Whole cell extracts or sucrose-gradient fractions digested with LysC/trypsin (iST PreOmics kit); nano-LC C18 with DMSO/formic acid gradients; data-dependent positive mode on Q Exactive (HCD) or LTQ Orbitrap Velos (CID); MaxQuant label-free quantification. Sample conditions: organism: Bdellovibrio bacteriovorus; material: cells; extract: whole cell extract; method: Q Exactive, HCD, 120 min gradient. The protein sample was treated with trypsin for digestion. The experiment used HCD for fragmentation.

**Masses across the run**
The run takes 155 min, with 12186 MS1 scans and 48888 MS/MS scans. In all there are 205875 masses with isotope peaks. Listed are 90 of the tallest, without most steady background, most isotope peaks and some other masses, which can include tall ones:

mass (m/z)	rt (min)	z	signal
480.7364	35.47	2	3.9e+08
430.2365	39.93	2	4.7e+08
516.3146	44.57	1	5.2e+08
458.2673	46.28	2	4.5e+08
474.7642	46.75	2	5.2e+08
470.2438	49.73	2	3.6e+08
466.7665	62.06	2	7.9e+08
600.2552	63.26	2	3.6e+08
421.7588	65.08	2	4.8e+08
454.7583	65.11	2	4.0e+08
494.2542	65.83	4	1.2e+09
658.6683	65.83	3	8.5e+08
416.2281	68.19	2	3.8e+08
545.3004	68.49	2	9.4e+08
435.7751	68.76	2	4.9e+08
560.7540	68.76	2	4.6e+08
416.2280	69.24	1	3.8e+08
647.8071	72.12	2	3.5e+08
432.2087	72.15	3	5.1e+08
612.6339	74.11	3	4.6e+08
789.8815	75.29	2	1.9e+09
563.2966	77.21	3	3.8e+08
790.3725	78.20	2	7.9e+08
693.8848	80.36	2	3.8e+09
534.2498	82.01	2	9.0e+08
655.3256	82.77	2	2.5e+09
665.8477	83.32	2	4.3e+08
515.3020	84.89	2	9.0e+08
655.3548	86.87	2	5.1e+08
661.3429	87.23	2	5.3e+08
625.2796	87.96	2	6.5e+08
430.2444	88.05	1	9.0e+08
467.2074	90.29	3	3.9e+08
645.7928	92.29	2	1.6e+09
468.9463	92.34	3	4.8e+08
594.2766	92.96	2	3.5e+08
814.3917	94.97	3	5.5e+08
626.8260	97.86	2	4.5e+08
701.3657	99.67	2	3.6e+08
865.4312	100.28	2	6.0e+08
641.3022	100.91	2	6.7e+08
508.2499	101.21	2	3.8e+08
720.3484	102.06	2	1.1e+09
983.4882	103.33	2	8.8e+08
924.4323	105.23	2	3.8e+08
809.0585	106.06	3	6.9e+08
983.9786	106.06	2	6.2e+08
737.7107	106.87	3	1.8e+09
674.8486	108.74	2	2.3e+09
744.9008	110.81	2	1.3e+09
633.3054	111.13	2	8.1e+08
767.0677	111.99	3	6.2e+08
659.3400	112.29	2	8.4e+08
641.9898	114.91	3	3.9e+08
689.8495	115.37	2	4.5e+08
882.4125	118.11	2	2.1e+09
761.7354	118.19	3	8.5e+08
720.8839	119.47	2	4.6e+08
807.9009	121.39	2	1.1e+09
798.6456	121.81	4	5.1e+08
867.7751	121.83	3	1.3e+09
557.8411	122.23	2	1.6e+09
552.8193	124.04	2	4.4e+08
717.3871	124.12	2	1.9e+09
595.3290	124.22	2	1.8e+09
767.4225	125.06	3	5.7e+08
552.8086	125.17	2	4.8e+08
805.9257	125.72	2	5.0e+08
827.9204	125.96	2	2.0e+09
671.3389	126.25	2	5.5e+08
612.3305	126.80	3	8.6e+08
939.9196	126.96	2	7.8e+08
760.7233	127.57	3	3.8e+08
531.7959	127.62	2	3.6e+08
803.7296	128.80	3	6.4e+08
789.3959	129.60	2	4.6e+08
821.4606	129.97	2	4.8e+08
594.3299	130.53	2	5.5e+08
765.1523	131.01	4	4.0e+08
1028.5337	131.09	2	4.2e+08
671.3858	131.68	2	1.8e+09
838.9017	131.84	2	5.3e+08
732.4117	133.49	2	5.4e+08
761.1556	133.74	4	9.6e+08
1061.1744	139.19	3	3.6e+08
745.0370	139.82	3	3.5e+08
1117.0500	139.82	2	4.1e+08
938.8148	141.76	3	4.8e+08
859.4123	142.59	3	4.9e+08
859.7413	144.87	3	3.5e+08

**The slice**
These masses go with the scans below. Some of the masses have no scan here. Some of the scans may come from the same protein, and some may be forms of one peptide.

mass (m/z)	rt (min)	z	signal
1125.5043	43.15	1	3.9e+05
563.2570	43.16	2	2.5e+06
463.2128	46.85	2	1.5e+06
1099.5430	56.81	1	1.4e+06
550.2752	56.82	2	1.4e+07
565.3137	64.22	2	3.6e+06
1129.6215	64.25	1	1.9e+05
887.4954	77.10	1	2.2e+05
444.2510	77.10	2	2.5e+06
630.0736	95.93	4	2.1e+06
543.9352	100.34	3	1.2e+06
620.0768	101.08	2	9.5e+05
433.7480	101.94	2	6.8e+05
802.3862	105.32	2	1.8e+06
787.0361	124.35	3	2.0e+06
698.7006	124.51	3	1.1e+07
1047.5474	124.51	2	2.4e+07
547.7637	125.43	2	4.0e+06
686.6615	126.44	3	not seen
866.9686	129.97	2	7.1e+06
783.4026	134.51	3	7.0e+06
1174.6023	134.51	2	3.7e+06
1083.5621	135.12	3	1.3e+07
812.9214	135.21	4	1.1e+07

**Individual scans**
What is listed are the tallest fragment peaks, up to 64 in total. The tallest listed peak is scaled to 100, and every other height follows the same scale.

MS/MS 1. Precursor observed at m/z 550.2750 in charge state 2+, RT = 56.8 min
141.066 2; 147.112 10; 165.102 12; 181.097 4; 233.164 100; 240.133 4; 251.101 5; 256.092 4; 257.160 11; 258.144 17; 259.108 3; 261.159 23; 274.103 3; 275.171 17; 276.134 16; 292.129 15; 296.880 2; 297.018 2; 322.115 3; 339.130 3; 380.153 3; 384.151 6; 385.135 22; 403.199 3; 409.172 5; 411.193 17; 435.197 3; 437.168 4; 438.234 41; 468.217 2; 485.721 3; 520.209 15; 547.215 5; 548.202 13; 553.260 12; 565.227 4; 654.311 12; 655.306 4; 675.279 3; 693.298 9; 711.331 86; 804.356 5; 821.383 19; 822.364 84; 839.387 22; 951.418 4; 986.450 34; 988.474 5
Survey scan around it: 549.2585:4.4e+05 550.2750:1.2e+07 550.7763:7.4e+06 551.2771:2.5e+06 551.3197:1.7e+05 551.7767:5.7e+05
Fragment ions: {"147.112": "y1", "233.164": "a2", "256.092": "internal GTD-H2O", "257.160": "y2-H2O", "258.144": "y2-NH3", "261.159": "b2", "274.103": "internal GTD", "275.171": "y2", "276.134": "internal FQ", "292.129": "internal YQ", "411.193": "y7-H2O(2+)", "437.168": "internal GTDY", "438.234": "y3", "553.260": "y4", "654.311": "y5", "711.331": "y6", "821.383": "y7-H2O", "822.364": "y7-NH3", "839.387": "y7", "986.450": "y8"}
Best hit: IFQGTDYQK (99%)
From: 3-oxoacid CoA-transferase subunit A (Bd2096, Q6MLB8)

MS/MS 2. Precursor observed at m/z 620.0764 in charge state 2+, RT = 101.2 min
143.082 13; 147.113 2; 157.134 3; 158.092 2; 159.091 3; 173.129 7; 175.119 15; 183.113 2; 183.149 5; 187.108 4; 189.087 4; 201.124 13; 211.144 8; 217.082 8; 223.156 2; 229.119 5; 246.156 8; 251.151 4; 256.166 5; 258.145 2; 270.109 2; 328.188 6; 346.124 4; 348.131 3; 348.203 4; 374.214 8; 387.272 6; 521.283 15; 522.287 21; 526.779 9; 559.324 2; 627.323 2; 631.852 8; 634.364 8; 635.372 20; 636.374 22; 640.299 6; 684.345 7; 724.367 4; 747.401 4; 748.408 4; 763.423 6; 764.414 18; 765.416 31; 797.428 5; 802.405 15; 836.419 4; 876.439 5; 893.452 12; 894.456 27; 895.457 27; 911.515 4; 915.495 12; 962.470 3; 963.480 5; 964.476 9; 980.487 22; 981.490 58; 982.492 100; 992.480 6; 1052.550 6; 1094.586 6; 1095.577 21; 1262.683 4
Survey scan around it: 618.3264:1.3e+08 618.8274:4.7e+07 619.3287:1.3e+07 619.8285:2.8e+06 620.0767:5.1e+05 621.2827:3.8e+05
Fragment ions: none
Best hit: none found

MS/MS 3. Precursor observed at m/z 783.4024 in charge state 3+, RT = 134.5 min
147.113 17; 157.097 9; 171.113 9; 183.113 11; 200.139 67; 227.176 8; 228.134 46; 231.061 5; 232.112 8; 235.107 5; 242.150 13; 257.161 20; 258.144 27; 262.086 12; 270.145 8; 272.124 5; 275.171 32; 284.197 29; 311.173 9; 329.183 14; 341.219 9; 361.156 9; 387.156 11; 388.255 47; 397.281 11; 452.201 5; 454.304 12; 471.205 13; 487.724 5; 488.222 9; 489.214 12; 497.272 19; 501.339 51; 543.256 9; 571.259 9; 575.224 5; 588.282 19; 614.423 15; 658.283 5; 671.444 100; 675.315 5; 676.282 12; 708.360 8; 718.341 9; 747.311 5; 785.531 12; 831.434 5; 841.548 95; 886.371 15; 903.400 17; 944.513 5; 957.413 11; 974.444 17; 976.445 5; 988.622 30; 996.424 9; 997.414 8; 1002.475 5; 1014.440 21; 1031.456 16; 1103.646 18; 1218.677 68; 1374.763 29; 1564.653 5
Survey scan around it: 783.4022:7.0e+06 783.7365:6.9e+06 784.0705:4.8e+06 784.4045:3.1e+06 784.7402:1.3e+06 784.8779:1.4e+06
Fragment ions: {"147.113": "y1", "157.097": "internal GV", "171.113": "internal GL", "200.139": "a2", "227.176": "internal LL", "228.134": "b2", "231.061": "internal DD", "242.150": "internal LQ", "257.161": "y2-H2O", "258.144": "y2-NH3", "262.086": "internal TC[Carbamidomethyl]", "272.124": "internal GVD", "275.171": "y2", "284.197": "internal LGL", "311.173": "b3-H2O", "329.183": "b3", "341.219": "internal GLGL", "361.156": "internal TC[Carbamidomethyl]V", "388.255": "y3", "397.281": "internal LGLL", "471.205": "b4-H2O", "489.214": "b4", "501.339": "y4", "571.259": "b5-NH3", "588.282": "b5", "614.423": "y5", "658.283": "b6-NH3", "671.444": "y6", "675.315": "b6", "841.548": "y8", "886.371": "b8-NH3", "903.400": "b8", "957.413": "b9-NH3", "974.444": "b9", "988.622": "y9", "1014.440": "b10-NH3", "1031.456": "b10", "1103.646": "y10", "1218.677": "y11", "1374.763": "y13", "1564.653": "b15"}
Best hit: NLTC[Carbamidomethyl]VSNNAGVDDFGLGLLLQK (99%)
From: 3-oxoacid CoA-transferase subunit A (Bd2096, Q6MLB8)

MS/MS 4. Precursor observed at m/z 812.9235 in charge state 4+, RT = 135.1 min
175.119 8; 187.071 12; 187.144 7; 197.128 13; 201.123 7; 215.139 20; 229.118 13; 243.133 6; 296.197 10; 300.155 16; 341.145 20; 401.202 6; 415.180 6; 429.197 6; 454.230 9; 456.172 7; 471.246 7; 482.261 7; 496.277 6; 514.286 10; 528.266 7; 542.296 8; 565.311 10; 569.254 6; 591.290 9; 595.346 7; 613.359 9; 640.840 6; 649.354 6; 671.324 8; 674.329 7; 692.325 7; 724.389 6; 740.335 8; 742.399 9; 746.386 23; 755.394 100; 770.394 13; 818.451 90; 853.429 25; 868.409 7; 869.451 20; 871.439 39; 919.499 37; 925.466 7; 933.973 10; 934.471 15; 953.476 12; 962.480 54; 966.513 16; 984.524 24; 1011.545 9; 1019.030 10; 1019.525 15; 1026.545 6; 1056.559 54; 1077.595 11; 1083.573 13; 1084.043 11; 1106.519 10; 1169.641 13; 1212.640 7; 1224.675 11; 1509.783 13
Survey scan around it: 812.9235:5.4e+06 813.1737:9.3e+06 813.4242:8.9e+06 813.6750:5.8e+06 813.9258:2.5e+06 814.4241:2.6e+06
Fragment ions: {"175.119": "y1", "187.071": "internal GE", "187.144": "a2", "197.128": "b2-H2O", "201.123": "internal TV", "215.139": "b2", "229.118": "internal EV", "243.133": "internal EL", "296.197": "b3-H2O", "300.155": "internal VAE", "341.145": "internal PDQ", "401.202": "internal TVAE", "415.180": "internal GELD", "429.197": "internal AEVE", "454.230": "internal PDQI", "456.172": "internal DPDQ", "471.246": "internal VEEL", "496.277": "b5-H2O", "514.286": "b5", "565.311": "y4", "591.290": "internal PDQIH", "595.346": "b6-H2O", "613.359": "b6", "640.840": "y11-NH3(2+)", "649.354": "y11(2+)", "724.389": "b7-H2O", "742.399": "b7", "746.386": "y13-H2O(2+)", "755.394": "y13(2+)", "818.451": "y7", "853.429": "b8-H2O", "869.451": "y15(2+)", "871.439": "b8", "919.499": "y8", "925.466": "y16-NH3(2+)", "933.973": "y16(2+)", "934.471": "y16(2+) M+1", "953.476": "y17-H2O(2+)", "962.480": "y17(2+)", "966.513": "b9-H2O", "984.524": "b9", "1019.030": "y18(2+)", "1019.525": "y18(2+) M+1", "1056.559": "y9", "1169.641": "y10", "1212.640": "b11", "1509.783": "y13"}
Best hit: ITVAEVEELVEIGELDPDQIHTPGVYVQR (99%)
From: 3-oxoacid CoA-transferase subunit A (Bd2096, Q6MLB8)

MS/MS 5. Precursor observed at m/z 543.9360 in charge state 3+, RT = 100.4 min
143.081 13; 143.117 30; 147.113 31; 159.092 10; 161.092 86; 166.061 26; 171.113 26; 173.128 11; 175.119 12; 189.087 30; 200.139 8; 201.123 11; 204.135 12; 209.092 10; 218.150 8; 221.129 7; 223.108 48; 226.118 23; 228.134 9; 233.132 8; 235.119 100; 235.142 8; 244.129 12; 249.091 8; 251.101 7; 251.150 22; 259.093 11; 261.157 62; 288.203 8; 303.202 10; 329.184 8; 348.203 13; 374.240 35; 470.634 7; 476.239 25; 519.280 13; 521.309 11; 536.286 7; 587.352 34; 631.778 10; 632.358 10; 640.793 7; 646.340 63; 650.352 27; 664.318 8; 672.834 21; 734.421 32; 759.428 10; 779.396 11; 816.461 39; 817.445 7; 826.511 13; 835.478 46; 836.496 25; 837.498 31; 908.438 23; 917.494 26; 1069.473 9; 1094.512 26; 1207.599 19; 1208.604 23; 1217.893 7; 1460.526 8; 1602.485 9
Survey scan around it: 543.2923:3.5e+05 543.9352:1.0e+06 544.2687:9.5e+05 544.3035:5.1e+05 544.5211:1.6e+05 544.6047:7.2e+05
Fragment ions: {"147.113": "y1", "159.092": "imm(W)", "161.092": "a2", "189.087": "b2", "244.129": "y2-NH3", "261.157": "y2", "348.203": "internal PHL", "374.240": "y3", "521.309": "y4", "536.286": "b5", "650.352": "y5", "664.318": "y10-NH3(2+)", "672.834": "y10(2+)", "779.396": "y6", "908.438": "y7", "1094.512": "y8", "1207.599": "y9", "1208.604": "y9 M+1"}
Best hit: TSPHLWEEEFLNK (99%)
From: MnmC-like methyltransferase domain-containing protein (Bd1986, Q6MLM1)

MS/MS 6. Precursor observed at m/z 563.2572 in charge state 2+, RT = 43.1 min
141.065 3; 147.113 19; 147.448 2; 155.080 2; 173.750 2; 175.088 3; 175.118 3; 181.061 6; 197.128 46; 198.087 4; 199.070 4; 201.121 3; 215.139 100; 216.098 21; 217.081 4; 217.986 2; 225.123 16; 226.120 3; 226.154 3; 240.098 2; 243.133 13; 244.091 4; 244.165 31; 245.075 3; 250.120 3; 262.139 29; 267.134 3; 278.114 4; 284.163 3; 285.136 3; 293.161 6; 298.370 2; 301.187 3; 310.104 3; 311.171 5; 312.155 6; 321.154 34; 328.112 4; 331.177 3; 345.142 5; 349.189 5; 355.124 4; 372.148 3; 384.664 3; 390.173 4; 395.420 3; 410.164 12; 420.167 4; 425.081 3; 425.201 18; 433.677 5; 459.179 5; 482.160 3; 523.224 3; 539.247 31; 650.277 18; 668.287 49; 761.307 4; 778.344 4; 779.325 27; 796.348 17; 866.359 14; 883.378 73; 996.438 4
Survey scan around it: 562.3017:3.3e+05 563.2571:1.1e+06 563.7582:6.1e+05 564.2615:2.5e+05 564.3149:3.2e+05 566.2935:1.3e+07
Fragment ions: {"147.113": "y1", "198.087": "internal SQ-H2O", "201.121": "internal LS", "215.139": "a2", "216.098": "internal SQ", "225.123": "b2-H2O", "243.133": "b2", "244.091": "internal EN", "250.120": "internal NY-CO", "262.139": "y2", "278.114": "internal NY", "312.155": "b3-H2O", "345.142": "internal SQE", "372.148": "internal QEN", "425.201": "y3", "433.677": "y7-NH3(2+)", "459.179": "internal SQEN", "539.247": "y4", "650.277": "y5-H2O", "668.287": "y5", "779.325": "y6-NH3", "796.348": "y6", "866.359": "y7-NH3", "883.378": "y7"}
Best hit: ELSQENYDK (99%)
From: Putative hydrolase (Bd3462, Q6MHS7)

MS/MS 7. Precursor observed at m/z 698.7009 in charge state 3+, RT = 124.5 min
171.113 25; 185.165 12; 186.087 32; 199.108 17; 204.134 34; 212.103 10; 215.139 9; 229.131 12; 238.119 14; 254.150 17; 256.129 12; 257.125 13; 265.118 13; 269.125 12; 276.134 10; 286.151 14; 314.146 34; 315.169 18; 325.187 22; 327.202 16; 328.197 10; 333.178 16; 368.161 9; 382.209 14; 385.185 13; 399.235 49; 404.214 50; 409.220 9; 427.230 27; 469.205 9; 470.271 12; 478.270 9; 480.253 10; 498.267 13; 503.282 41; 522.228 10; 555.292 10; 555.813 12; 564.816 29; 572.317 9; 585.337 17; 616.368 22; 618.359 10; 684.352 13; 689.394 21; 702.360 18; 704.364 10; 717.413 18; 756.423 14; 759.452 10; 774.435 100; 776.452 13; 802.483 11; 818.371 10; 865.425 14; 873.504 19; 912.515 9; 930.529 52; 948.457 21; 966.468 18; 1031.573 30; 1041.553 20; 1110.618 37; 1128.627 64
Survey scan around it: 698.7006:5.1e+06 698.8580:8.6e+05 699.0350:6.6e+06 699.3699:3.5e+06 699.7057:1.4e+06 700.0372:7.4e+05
Fragment ions: {"171.113": "internal GI", "186.087": "b3", "199.108": "internal TP", "204.134": "y2", "215.139": "internal TL", "229.131": "a4", "238.119": "internal PTG-H2O", "256.129": "internal PTG", "257.125": "b4", "265.118": "internal YT", "276.134": "internal AGF", "286.151": "a5", "314.146": "b5", "315.169": "y3-H2O", "333.178": "y3", "368.161": "internal GFY", "399.235": "a6", "404.214": "y4", "409.220": "b6-H2O", "427.230": "b6", "469.205": "internal GFYT", "470.271": "a7", "480.253": "b7-H2O", "498.267": "b7", "503.282": "y5", "555.292": "b8", "555.813": "y12-H2O(2+)", "564.816": "y12(2+)", "616.368": "y6", "684.352": "b9-H2O", "702.360": "b9", "717.413": "y7", "756.423": "y8-H2O", "774.435": "y8", "865.425": "b10", "873.504": "y9", "912.515": "y10-H2O", "930.529": "y10", "948.457": "b11-H2O", "966.468": "b11", "1031.573": "y11", "1110.618": "y12-H2O", "1128.627": "y12"}
Best hit: AGGAGIAGFYTPTGVGTLVAEGK (99%)
From: 3-oxoacid CoA-transferase subunit A (Bd2096, Q6MLB8)

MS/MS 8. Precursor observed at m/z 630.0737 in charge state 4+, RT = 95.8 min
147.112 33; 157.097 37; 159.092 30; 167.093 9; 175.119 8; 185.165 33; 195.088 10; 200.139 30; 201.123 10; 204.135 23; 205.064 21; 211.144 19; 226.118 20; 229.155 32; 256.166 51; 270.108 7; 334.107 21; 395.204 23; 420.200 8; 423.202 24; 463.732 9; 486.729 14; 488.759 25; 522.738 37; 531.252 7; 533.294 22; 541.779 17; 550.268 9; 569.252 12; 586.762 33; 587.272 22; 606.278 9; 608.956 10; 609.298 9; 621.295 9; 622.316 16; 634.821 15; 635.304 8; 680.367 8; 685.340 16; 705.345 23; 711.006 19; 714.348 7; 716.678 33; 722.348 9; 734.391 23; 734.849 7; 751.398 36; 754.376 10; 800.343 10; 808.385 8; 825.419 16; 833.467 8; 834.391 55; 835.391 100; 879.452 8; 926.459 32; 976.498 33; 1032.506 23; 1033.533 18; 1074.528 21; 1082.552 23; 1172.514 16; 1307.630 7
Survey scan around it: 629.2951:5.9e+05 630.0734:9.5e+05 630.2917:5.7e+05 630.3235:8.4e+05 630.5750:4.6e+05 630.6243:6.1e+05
Fragment ions: {"147.112": "y1", "157.097": "b2", "159.092": "imm(W)", "226.118": "internal PGA", "229.155": "y2-NH3", "256.166": "b3", "420.200": "internal PGAGH", "488.759": "y9(2+)", "533.294": "y5", "606.278": "internal PGAGHW", "680.367": "y6", "716.678": "y20(3+)", "722.348": "y13(2+)", "751.398": "y7", "754.376": "y21(3+)", "879.452": "y8", "976.498": "y9", "1074.528": "y20(2+)"}
Best hit: GVVIPGAGHWVHSDQPQAFSEAVK picked at isotope +1 (90%)
From: Putative hydrolase (Bd3462, Q6MHS7)

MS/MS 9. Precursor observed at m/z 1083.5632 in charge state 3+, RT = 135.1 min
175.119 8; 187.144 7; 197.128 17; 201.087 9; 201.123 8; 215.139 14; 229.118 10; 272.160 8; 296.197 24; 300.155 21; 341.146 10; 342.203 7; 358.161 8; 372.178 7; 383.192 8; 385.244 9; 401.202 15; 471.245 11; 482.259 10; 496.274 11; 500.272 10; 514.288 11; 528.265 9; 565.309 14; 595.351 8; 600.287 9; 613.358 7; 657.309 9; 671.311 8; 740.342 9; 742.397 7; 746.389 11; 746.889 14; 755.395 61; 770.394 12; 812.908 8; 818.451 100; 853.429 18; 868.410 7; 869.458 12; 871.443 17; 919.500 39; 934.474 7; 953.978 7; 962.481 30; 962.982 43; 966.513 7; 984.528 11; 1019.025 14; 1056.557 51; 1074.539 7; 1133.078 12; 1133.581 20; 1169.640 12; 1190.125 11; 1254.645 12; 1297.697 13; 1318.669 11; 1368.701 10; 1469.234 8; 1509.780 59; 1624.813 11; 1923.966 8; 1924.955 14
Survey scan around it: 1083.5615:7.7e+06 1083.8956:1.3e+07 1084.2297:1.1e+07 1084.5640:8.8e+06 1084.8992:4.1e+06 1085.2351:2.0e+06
The same neutral mass as scan 4, at another charge and at about the same time. Shared peaks include scan 4's y8, y9, y10, y13, y13(2+), y15(2+), y17(2+) and y18(2+).
Fragment ions: {"175.119": "y1", "187.144": "a2", "197.128": "b2-H2O", "201.087": "internal AE", "201.123": "internal TV", "215.139": "b2", "229.118": "internal EV", "272.160": "internal TVA", "296.197": "b3-H2O", "300.155": "internal VAE", "341.146": "internal PDQ", "342.203": "internal ELV", "358.161": "internal EVE", "372.178": "internal EEL", "385.244": "b4", "401.202": "internal TVAE", "471.245": "internal VEEL", "496.274": "b5-H2O", "514.288": "b5", "565.309": "y4", "595.351": "b6-H2O", "613.358": "b6", "742.397": "b7", "746.389": "y13-H2O(2+)", "746.889": "y13-H2O(2+) M+1", "755.395": "y13(2+)", "812.908": "y14(2+)", "818.451": "y7", "853.429": "b8-H2O", "869.458": "y15(2+)", "871.443": "b8", "919.500": "y8", "962.481": "y17(2+)", "962.982": "y17(2+) M+1", "966.513": "b9-H2O", "984.528": "b9", "1019.025": "y18(2+)", "1056.557": "y9", "1074.539": "y19-H2O(2+)", "1133.078": "y20(2+)", "1133.581": "y20(2+) M+1", "1169.640": "y10", "1297.697": "y11", "1318.669": "y23(2+)", "1509.780": "y13", "1624.813": "y14", "1923.966": "y17", "1924.955": "y17 M+1"}
Best hit: ITVAEVEELVEIGELDPDQIHTPGVYVQR (99%)
From: 3-oxoacid CoA-transferase subunit A (Bd2096, Q6MLB8)

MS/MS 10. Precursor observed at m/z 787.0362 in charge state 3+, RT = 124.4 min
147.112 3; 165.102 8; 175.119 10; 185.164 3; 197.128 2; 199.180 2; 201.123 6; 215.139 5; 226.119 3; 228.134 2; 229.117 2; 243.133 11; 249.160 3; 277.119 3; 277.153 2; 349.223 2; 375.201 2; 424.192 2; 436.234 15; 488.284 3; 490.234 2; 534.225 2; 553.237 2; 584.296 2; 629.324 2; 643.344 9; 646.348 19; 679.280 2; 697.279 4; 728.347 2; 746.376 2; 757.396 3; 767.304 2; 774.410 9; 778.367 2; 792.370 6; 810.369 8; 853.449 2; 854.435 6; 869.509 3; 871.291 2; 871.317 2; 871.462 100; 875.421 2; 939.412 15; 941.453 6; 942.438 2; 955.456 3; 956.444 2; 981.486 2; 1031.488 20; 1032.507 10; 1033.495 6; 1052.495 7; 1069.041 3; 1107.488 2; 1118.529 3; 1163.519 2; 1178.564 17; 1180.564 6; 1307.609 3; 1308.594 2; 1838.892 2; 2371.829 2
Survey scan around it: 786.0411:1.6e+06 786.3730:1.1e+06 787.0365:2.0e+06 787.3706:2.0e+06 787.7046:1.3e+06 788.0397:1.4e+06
Fragment ions: {"175.119": "y1", "197.128": "internal TL-H2O", "215.139": "internal TL", "226.119": "internal PQ", "243.133": "internal EL", "249.160": "a2", "277.119": "internal EF", "277.153": "b2", "375.201": "y3", "424.192": "b3", "436.234": "y8(2+)", "488.284": "y4", "629.324": "y6-NH3", "646.348": "y6", "679.280": "b6-H2O", "697.279": "b6", "746.376": "b7-CH4SO", "774.410": "y7", "792.370": "b7-H2O", "810.369": "b7", "853.449": "y8-H2O", "854.435": "y8-NH3", "871.462": "y8", "939.412": "b8", "1031.488": "y9", "1052.495": "b9", "1163.519": "b10-H2O", "1178.564": "y10", "1307.609": "y11"}
Best hit: LYM[Oxidation]SGELELEFC[Carbamidomethyl]PQGTLAER (99%)
From: 3-oxoacid CoA-transferase subunit A (Bd2096, Q6MLB8)

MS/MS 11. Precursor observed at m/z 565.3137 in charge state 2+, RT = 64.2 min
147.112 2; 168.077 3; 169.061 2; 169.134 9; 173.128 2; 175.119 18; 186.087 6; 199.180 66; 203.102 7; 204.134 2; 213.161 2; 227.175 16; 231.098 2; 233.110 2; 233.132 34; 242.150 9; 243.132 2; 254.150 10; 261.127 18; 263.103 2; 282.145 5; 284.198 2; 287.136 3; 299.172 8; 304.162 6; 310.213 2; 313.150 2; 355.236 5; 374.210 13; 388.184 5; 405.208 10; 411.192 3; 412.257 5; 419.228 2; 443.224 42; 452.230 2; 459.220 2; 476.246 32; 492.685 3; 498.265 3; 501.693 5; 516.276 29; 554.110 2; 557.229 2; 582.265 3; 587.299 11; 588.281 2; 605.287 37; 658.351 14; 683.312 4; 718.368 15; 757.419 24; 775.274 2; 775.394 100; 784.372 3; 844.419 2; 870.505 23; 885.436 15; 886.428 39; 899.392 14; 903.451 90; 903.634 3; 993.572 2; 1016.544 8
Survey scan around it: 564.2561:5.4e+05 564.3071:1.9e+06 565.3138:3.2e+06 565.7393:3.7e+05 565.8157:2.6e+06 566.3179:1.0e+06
Fragment ions: {"175.119": "y1", "186.087": "internal QG", "199.180": "a2", "203.102": "internal TE-CO", "227.175": "b2", "231.098": "internal TE", "242.150": "internal IQ", "243.132": "internal IE", "287.136": "y2-NH3", "299.172": "internal IQG", "304.162": "y2", "355.236": "b3", "388.184": "y3-NH3", "405.208": "y3", "412.257": "b4", "443.224": "y8-H2O(2+)", "452.230": "y8(2+)", "459.220": "y4-NH3", "476.246": "y4", "605.287": "y5", "718.368": "y6", "775.394": "y7", "885.436": "y8-H2O", "886.428": "y8-NH3", "903.451": "y8", "1016.544": "y9"}
Best hit: IIQGIEATER (99%)
From: Putative hydrolase (Bd3462, Q6MHS7)
Probably co-isolated: M[Oxidation]IIVAAPSGAGK, charge 2, m/z 565.82; its peaks: y1 147.112, y2 204.134, b2 261.127, b3 374.210, y6 516.276, y8 658.351, y9 757.419, y10 870.505

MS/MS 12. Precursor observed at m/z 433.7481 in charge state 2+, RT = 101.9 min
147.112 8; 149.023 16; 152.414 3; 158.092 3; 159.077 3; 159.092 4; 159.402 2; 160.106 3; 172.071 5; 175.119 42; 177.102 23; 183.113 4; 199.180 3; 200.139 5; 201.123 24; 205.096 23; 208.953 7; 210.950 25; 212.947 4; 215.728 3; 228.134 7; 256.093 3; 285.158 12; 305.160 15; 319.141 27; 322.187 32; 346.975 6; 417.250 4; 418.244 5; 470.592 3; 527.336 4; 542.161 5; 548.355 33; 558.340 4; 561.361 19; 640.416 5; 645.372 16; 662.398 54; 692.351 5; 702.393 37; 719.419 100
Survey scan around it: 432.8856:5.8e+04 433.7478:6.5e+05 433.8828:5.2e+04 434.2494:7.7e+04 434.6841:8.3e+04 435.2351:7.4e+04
Fragment ions: {"158.092": "y1-NH3", "172.071": "internal GN", "175.119": "y1", "177.102": "a2", "200.139": "internal NL-CO", "205.096": "b2", "228.134": "internal NL", "285.158": "internal GNL", "305.160": "y2-NH3", "319.141": "b3", "322.187": "y2", "418.244": "y3-NH3", "548.355": "y4", "645.372": "y5-NH3", "662.398": "y5", "702.393": "y6-NH3", "719.419": "y6"}
Best hit: FGNLIFR (99%)
From: 3-oxoacid CoA-transferase subunit A (Bd2096, Q6MLB8)

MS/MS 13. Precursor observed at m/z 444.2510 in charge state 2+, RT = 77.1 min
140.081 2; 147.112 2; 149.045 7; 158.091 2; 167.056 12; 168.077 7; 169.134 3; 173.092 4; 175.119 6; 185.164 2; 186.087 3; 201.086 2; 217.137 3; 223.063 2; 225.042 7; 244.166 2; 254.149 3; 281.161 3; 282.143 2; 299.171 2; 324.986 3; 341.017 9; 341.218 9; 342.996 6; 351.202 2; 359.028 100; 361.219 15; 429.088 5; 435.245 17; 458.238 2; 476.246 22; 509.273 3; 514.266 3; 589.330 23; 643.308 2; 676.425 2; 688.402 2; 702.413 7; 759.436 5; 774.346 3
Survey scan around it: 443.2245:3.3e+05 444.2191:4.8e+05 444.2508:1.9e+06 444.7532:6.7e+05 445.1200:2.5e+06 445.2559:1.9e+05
Fragment ions: {"158.091": "a2", "168.077": "b2-H2O", "175.119": "y1", "186.087": "b2", "281.161": "b3-H2O", "282.143": "b3-NH3", "299.171": "b3", "361.219": "y3", "435.245": "prec-H2O(2+)", "458.238": "y4-H2O", "476.246": "y4", "509.273": "b5-H2O", "589.330": "y5", "702.413": "y6", "759.436": "y7"}
Best hit: QGILDSVR (90%) / QGIIDSVR (10%)
The sequence fits with Ile and with Leu.
From: Putative hydrolase (Bd3462, Q6MHS7)
Probably co-isolated: IMEYGFK, charge 2, m/z 444.22; its peaks: y1 147.112, y3 351.202, y4 514.266, y5 643.308, y6 774.346

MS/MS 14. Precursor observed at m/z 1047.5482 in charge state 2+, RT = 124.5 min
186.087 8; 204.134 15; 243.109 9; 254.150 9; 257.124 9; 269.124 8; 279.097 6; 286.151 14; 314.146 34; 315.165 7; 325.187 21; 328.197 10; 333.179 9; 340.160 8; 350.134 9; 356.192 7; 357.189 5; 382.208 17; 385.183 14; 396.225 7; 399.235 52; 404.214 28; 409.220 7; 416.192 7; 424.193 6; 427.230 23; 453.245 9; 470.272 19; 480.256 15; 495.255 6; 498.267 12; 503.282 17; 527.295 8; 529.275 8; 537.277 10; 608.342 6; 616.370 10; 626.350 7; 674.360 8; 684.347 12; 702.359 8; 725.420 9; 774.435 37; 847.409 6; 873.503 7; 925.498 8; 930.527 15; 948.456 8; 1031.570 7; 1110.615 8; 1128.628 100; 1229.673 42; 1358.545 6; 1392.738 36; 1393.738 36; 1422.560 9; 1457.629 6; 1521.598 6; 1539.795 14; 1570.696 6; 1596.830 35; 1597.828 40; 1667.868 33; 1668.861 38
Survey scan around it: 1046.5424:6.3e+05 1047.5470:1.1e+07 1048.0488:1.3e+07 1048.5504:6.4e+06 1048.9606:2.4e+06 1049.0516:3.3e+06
Same neutral mass as scan 7, at another charge and at about the same time. Recurring here: scan 7's y4, y5, y6, y8, y9, y10, y11 and y12.
Fragment ions: {"186.087": "b3", "204.134": "y2", "243.109": "internal GGAG", "257.124": "b4", "286.151": "a5", "314.146": "b5", "315.165": "y3-H2O", "333.179": "y3", "399.235": "a6", "404.214": "y4", "409.220": "b6-H2O", "427.230": "b6", "470.272": "a7", "480.256": "b7-H2O", "498.267": "b7", "503.282": "y5", "537.277": "b8-H2O", "616.370": "y6", "674.360": "a9", "684.347": "b9-H2O", "702.359": "b9", "774.435": "y8", "847.409": "b10-H2O", "873.503": "y9", "930.527": "y10", "948.456": "b11-H2O", "1031.570": "y11", "1110.615": "y12-H2O", "1128.628": "y12", "1229.673": "y13", "1392.738": "y14", "1393.738": "y14 M+1", "1539.795": "y15", "1596.830": "y16", "1597.828": "y16 M+1", "1667.868": "y17", "1668.861": "y17 M+1"}
Best hit: AGGAGIAGFYTPTGVGTLVAEGK (99%)
From: 3-oxoacid CoA-transferase subunit A (Bd2096, Q6MLB8)

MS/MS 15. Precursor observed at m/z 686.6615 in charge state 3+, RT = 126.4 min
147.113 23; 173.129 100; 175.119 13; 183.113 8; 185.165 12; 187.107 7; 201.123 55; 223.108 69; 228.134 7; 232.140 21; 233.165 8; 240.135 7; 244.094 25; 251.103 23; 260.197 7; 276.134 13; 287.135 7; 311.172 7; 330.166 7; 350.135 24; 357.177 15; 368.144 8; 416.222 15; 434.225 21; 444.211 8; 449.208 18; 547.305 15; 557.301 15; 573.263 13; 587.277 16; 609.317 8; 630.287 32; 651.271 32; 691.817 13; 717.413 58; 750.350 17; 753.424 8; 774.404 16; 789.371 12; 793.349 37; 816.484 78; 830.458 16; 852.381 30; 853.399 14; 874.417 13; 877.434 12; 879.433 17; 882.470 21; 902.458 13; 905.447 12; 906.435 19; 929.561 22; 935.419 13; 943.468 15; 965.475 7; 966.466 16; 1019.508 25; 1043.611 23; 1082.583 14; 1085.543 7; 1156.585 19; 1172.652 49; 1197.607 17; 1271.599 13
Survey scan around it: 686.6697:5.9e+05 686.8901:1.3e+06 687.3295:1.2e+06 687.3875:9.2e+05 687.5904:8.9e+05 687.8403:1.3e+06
Fragment ions: {"175.119": "y1", "223.108": "a2", "232.140": "y2", "251.103": "b2", "287.135": "y5(2+)", "573.263": "y5", "630.287": "y6", "793.349": "y7", "906.435": "y8", "1019.508": "y9", "1156.585": "y10"}
Best hit: SYLNNFYHLLYGPEDGR (99%)
From: Putative hydrolase (Bd3462, Q6MHS7)

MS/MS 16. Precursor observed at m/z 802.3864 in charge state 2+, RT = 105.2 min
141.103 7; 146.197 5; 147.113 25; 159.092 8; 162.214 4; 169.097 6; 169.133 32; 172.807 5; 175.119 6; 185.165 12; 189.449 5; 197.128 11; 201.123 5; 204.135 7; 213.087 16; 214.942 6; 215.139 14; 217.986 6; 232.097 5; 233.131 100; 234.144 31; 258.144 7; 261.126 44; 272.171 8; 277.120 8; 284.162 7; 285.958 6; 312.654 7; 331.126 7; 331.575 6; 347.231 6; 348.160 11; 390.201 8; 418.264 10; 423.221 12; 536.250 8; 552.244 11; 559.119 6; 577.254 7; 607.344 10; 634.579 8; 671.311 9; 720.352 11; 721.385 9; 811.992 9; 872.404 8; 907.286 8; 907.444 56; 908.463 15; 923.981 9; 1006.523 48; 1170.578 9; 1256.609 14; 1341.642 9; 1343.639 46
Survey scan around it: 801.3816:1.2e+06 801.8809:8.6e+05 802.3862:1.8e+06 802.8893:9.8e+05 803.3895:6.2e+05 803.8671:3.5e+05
Fragment ions: {"147.113": "y1", "197.128": "b2-CH4SO", "201.123": "internal IS", "233.131": "a2", "258.144": "y2-H2O", "261.126": "b2", "348.160": "b3", "390.201": "internal LFE", "423.221": "y3", "607.344": "y5", "720.352": "y13-NH3(2+)", "721.385": "y6", "907.444": "y8", "1006.523": "y9", "1256.609": "y11", "1343.639": "y12"}
Best hit: M[Oxidation]ISSYVGENALFEK (99%)
From: 3-oxoacid CoA-transferase subunit A (Bd2096, Q6MLB8)

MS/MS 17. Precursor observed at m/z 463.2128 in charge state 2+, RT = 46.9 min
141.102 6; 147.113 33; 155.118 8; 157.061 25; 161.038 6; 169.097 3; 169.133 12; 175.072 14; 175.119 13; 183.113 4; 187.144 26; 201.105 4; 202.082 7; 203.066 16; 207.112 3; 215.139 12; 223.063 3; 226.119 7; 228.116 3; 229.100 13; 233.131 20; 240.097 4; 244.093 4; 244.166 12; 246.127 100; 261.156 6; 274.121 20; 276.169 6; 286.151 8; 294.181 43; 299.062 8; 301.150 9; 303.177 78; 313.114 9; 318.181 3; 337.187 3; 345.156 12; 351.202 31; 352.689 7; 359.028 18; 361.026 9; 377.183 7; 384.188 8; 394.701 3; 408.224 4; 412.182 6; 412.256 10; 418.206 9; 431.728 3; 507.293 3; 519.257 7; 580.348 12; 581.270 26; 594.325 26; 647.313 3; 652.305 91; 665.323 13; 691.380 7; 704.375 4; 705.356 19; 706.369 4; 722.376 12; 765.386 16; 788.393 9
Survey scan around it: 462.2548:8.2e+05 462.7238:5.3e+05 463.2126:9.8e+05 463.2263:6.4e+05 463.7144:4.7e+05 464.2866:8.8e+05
Fragment ions: {"175.119": "y1", "246.127": "a2", "274.121": "b2", "286.151": "y2-NH3", "303.177": "y2", "345.156": "b3", "418.206": "y3", "581.270": "y4", "652.305": "y5", "765.386": "y6"}
Best hit: C[Carbamidomethyl]LAYDQR (99%)
From: Putative hydrolase (Bd3462, Q6MHS7)

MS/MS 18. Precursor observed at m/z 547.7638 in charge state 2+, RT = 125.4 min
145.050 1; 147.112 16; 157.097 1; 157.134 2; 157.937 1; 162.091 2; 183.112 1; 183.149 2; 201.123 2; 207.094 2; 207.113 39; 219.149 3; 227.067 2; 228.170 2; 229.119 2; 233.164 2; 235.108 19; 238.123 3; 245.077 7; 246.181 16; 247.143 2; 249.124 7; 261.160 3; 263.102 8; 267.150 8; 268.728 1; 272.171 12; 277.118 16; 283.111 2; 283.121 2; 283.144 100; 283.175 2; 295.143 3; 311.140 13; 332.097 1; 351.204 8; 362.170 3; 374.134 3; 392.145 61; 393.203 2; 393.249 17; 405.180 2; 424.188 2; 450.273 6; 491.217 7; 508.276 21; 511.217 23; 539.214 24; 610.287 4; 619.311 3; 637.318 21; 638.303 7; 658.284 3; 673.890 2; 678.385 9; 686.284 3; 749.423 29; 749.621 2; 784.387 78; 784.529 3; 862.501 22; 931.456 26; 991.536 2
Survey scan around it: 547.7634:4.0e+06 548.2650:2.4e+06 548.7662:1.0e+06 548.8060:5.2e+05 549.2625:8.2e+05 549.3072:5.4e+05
Fragment ions: {"147.112": "y1", "219.149": "internal FV-CO", "227.067": "internal ED-H2O", "228.170": "y2-H2O", "235.108": "internal DF-CO", "245.077": "internal ED", "246.181": "y2", "247.143": "internal FV", "249.124": "internal FE-CO", "263.102": "internal DF", "267.150": "internal FF-CO", "277.118": "internal FE", "283.144": "a2", "295.143": "internal FF", "311.140": "b2", "362.170": "internal DFV", "374.134": "internal FED-H2O", "392.145": "internal FED", "393.249": "y3", "424.188": "internal FFE", "491.217": "internal EDFV", "508.276": "y4", "539.214": "internal FFED", "619.311": "y5-H2O", "637.318": "y5", "784.387": "y6", "931.456": "y7"}
Best hit: YFFEDFVK (99%)
From: Putative hydrolase (Bd3462, Q6MHS7)

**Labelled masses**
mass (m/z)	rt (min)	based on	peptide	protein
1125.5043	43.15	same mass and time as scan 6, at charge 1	ELSQENYDK	Putative hydrolase (Q6MHS7)
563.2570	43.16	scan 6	ELSQENYDK	Putative hydrolase (Q6MHS7)
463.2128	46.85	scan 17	C[Carbamidomethyl]LAYDQR	Putative hydrolase (Q6MHS7)
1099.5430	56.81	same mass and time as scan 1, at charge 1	IFQGTDYQK	3-oxoacid CoA-transferase subunit A (Q6MLB8)
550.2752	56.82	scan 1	IFQGTDYQK	3-oxoacid CoA-transferase subunit A (Q6MLB8)
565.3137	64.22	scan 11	IIQGIEATER	Putative hydrolase (Q6MHS7)
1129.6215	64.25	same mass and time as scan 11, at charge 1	IIQGIEATER	Putative hydrolase (Q6MHS7)
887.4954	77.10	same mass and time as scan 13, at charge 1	QGILDSVR	Putative hydrolase (Q6MHS7)
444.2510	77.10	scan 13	QGILDSVR	Putative hydrolase (Q6MHS7)
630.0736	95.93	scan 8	GVVIPGAGHWVHSDQPQAFSEAVK picked at isotope +1	Putative hydrolase (Q6MHS7)
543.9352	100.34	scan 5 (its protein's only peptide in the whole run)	TSPHLWEEEFLNK	MnmC-like methyltransferase domain-containing protein (Q6MLM1) (rests on one peptide)
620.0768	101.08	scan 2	unassigned	-
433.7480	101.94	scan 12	FGNLIFR	3-oxoacid CoA-transferase subunit A (Q6MLB8)
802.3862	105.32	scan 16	M[Oxidation]ISSYVGENALFEK	3-oxoacid CoA-transferase subunit A (Q6MLB8)
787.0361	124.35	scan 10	LYM[Oxidation]SGELELEFC[Carbamidomethyl]PQGTLAER	3-oxoacid CoA-transferase subunit A (Q6MLB8)
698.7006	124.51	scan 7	AGGAGIAGFYTPTGVGTLVAEGK	3-oxoacid CoA-transferase subunit A (Q6MLB8)
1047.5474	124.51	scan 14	AGGAGIAGFYTPTGVGTLVAEGK	3-oxoacid CoA-transferase subunit A (Q6MLB8)
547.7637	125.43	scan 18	YFFEDFVK	Putative hydrolase (Q6MHS7)
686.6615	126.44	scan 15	SYLNNFYHLLYGPEDGR	Putative hydrolase (Q6MHS7)
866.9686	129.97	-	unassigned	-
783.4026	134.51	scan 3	NLTC[Carbamidomethyl]VSNNAGVDDFGLGLLLQK	3-oxoacid CoA-transferase subunit A (Q6MLB8)
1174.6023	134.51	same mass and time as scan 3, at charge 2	NLTC[Carbamidomethyl]VSNNAGVDDFGLGLLLQK	3-oxoacid CoA-transferase subunit A (Q6MLB8)
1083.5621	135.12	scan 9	ITVAEVEELVEIGELDPDQIHTPGVYVQR	3-oxoacid CoA-transferase subunit A (Q6MLB8)
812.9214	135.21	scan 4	ITVAEVEELVEIGELDPDQIHTPGVYVQR	3-oxoacid CoA-transferase subunit A (Q6MLB8)

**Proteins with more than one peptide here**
- Scans 1, 3, 4, 7, 9, 10, 12, 14 and 16: 7 peptides of 3-oxoacid CoA-transferase subunit A (Bd2096, Q6MLB8). These scans cover residues 47-68, 74-107, 110-132, 163-169 and 185-222 of its 232 residues.
- Scans 6, 8, 11, 13, 15, 17 and 18: 7 peptides of Putative hydrolase (Bd3462, Q6MHS7). These scans cover residues 2-18, 36-52, 148-155, 189-196, 224-232 and 242-265 of its 271 residues.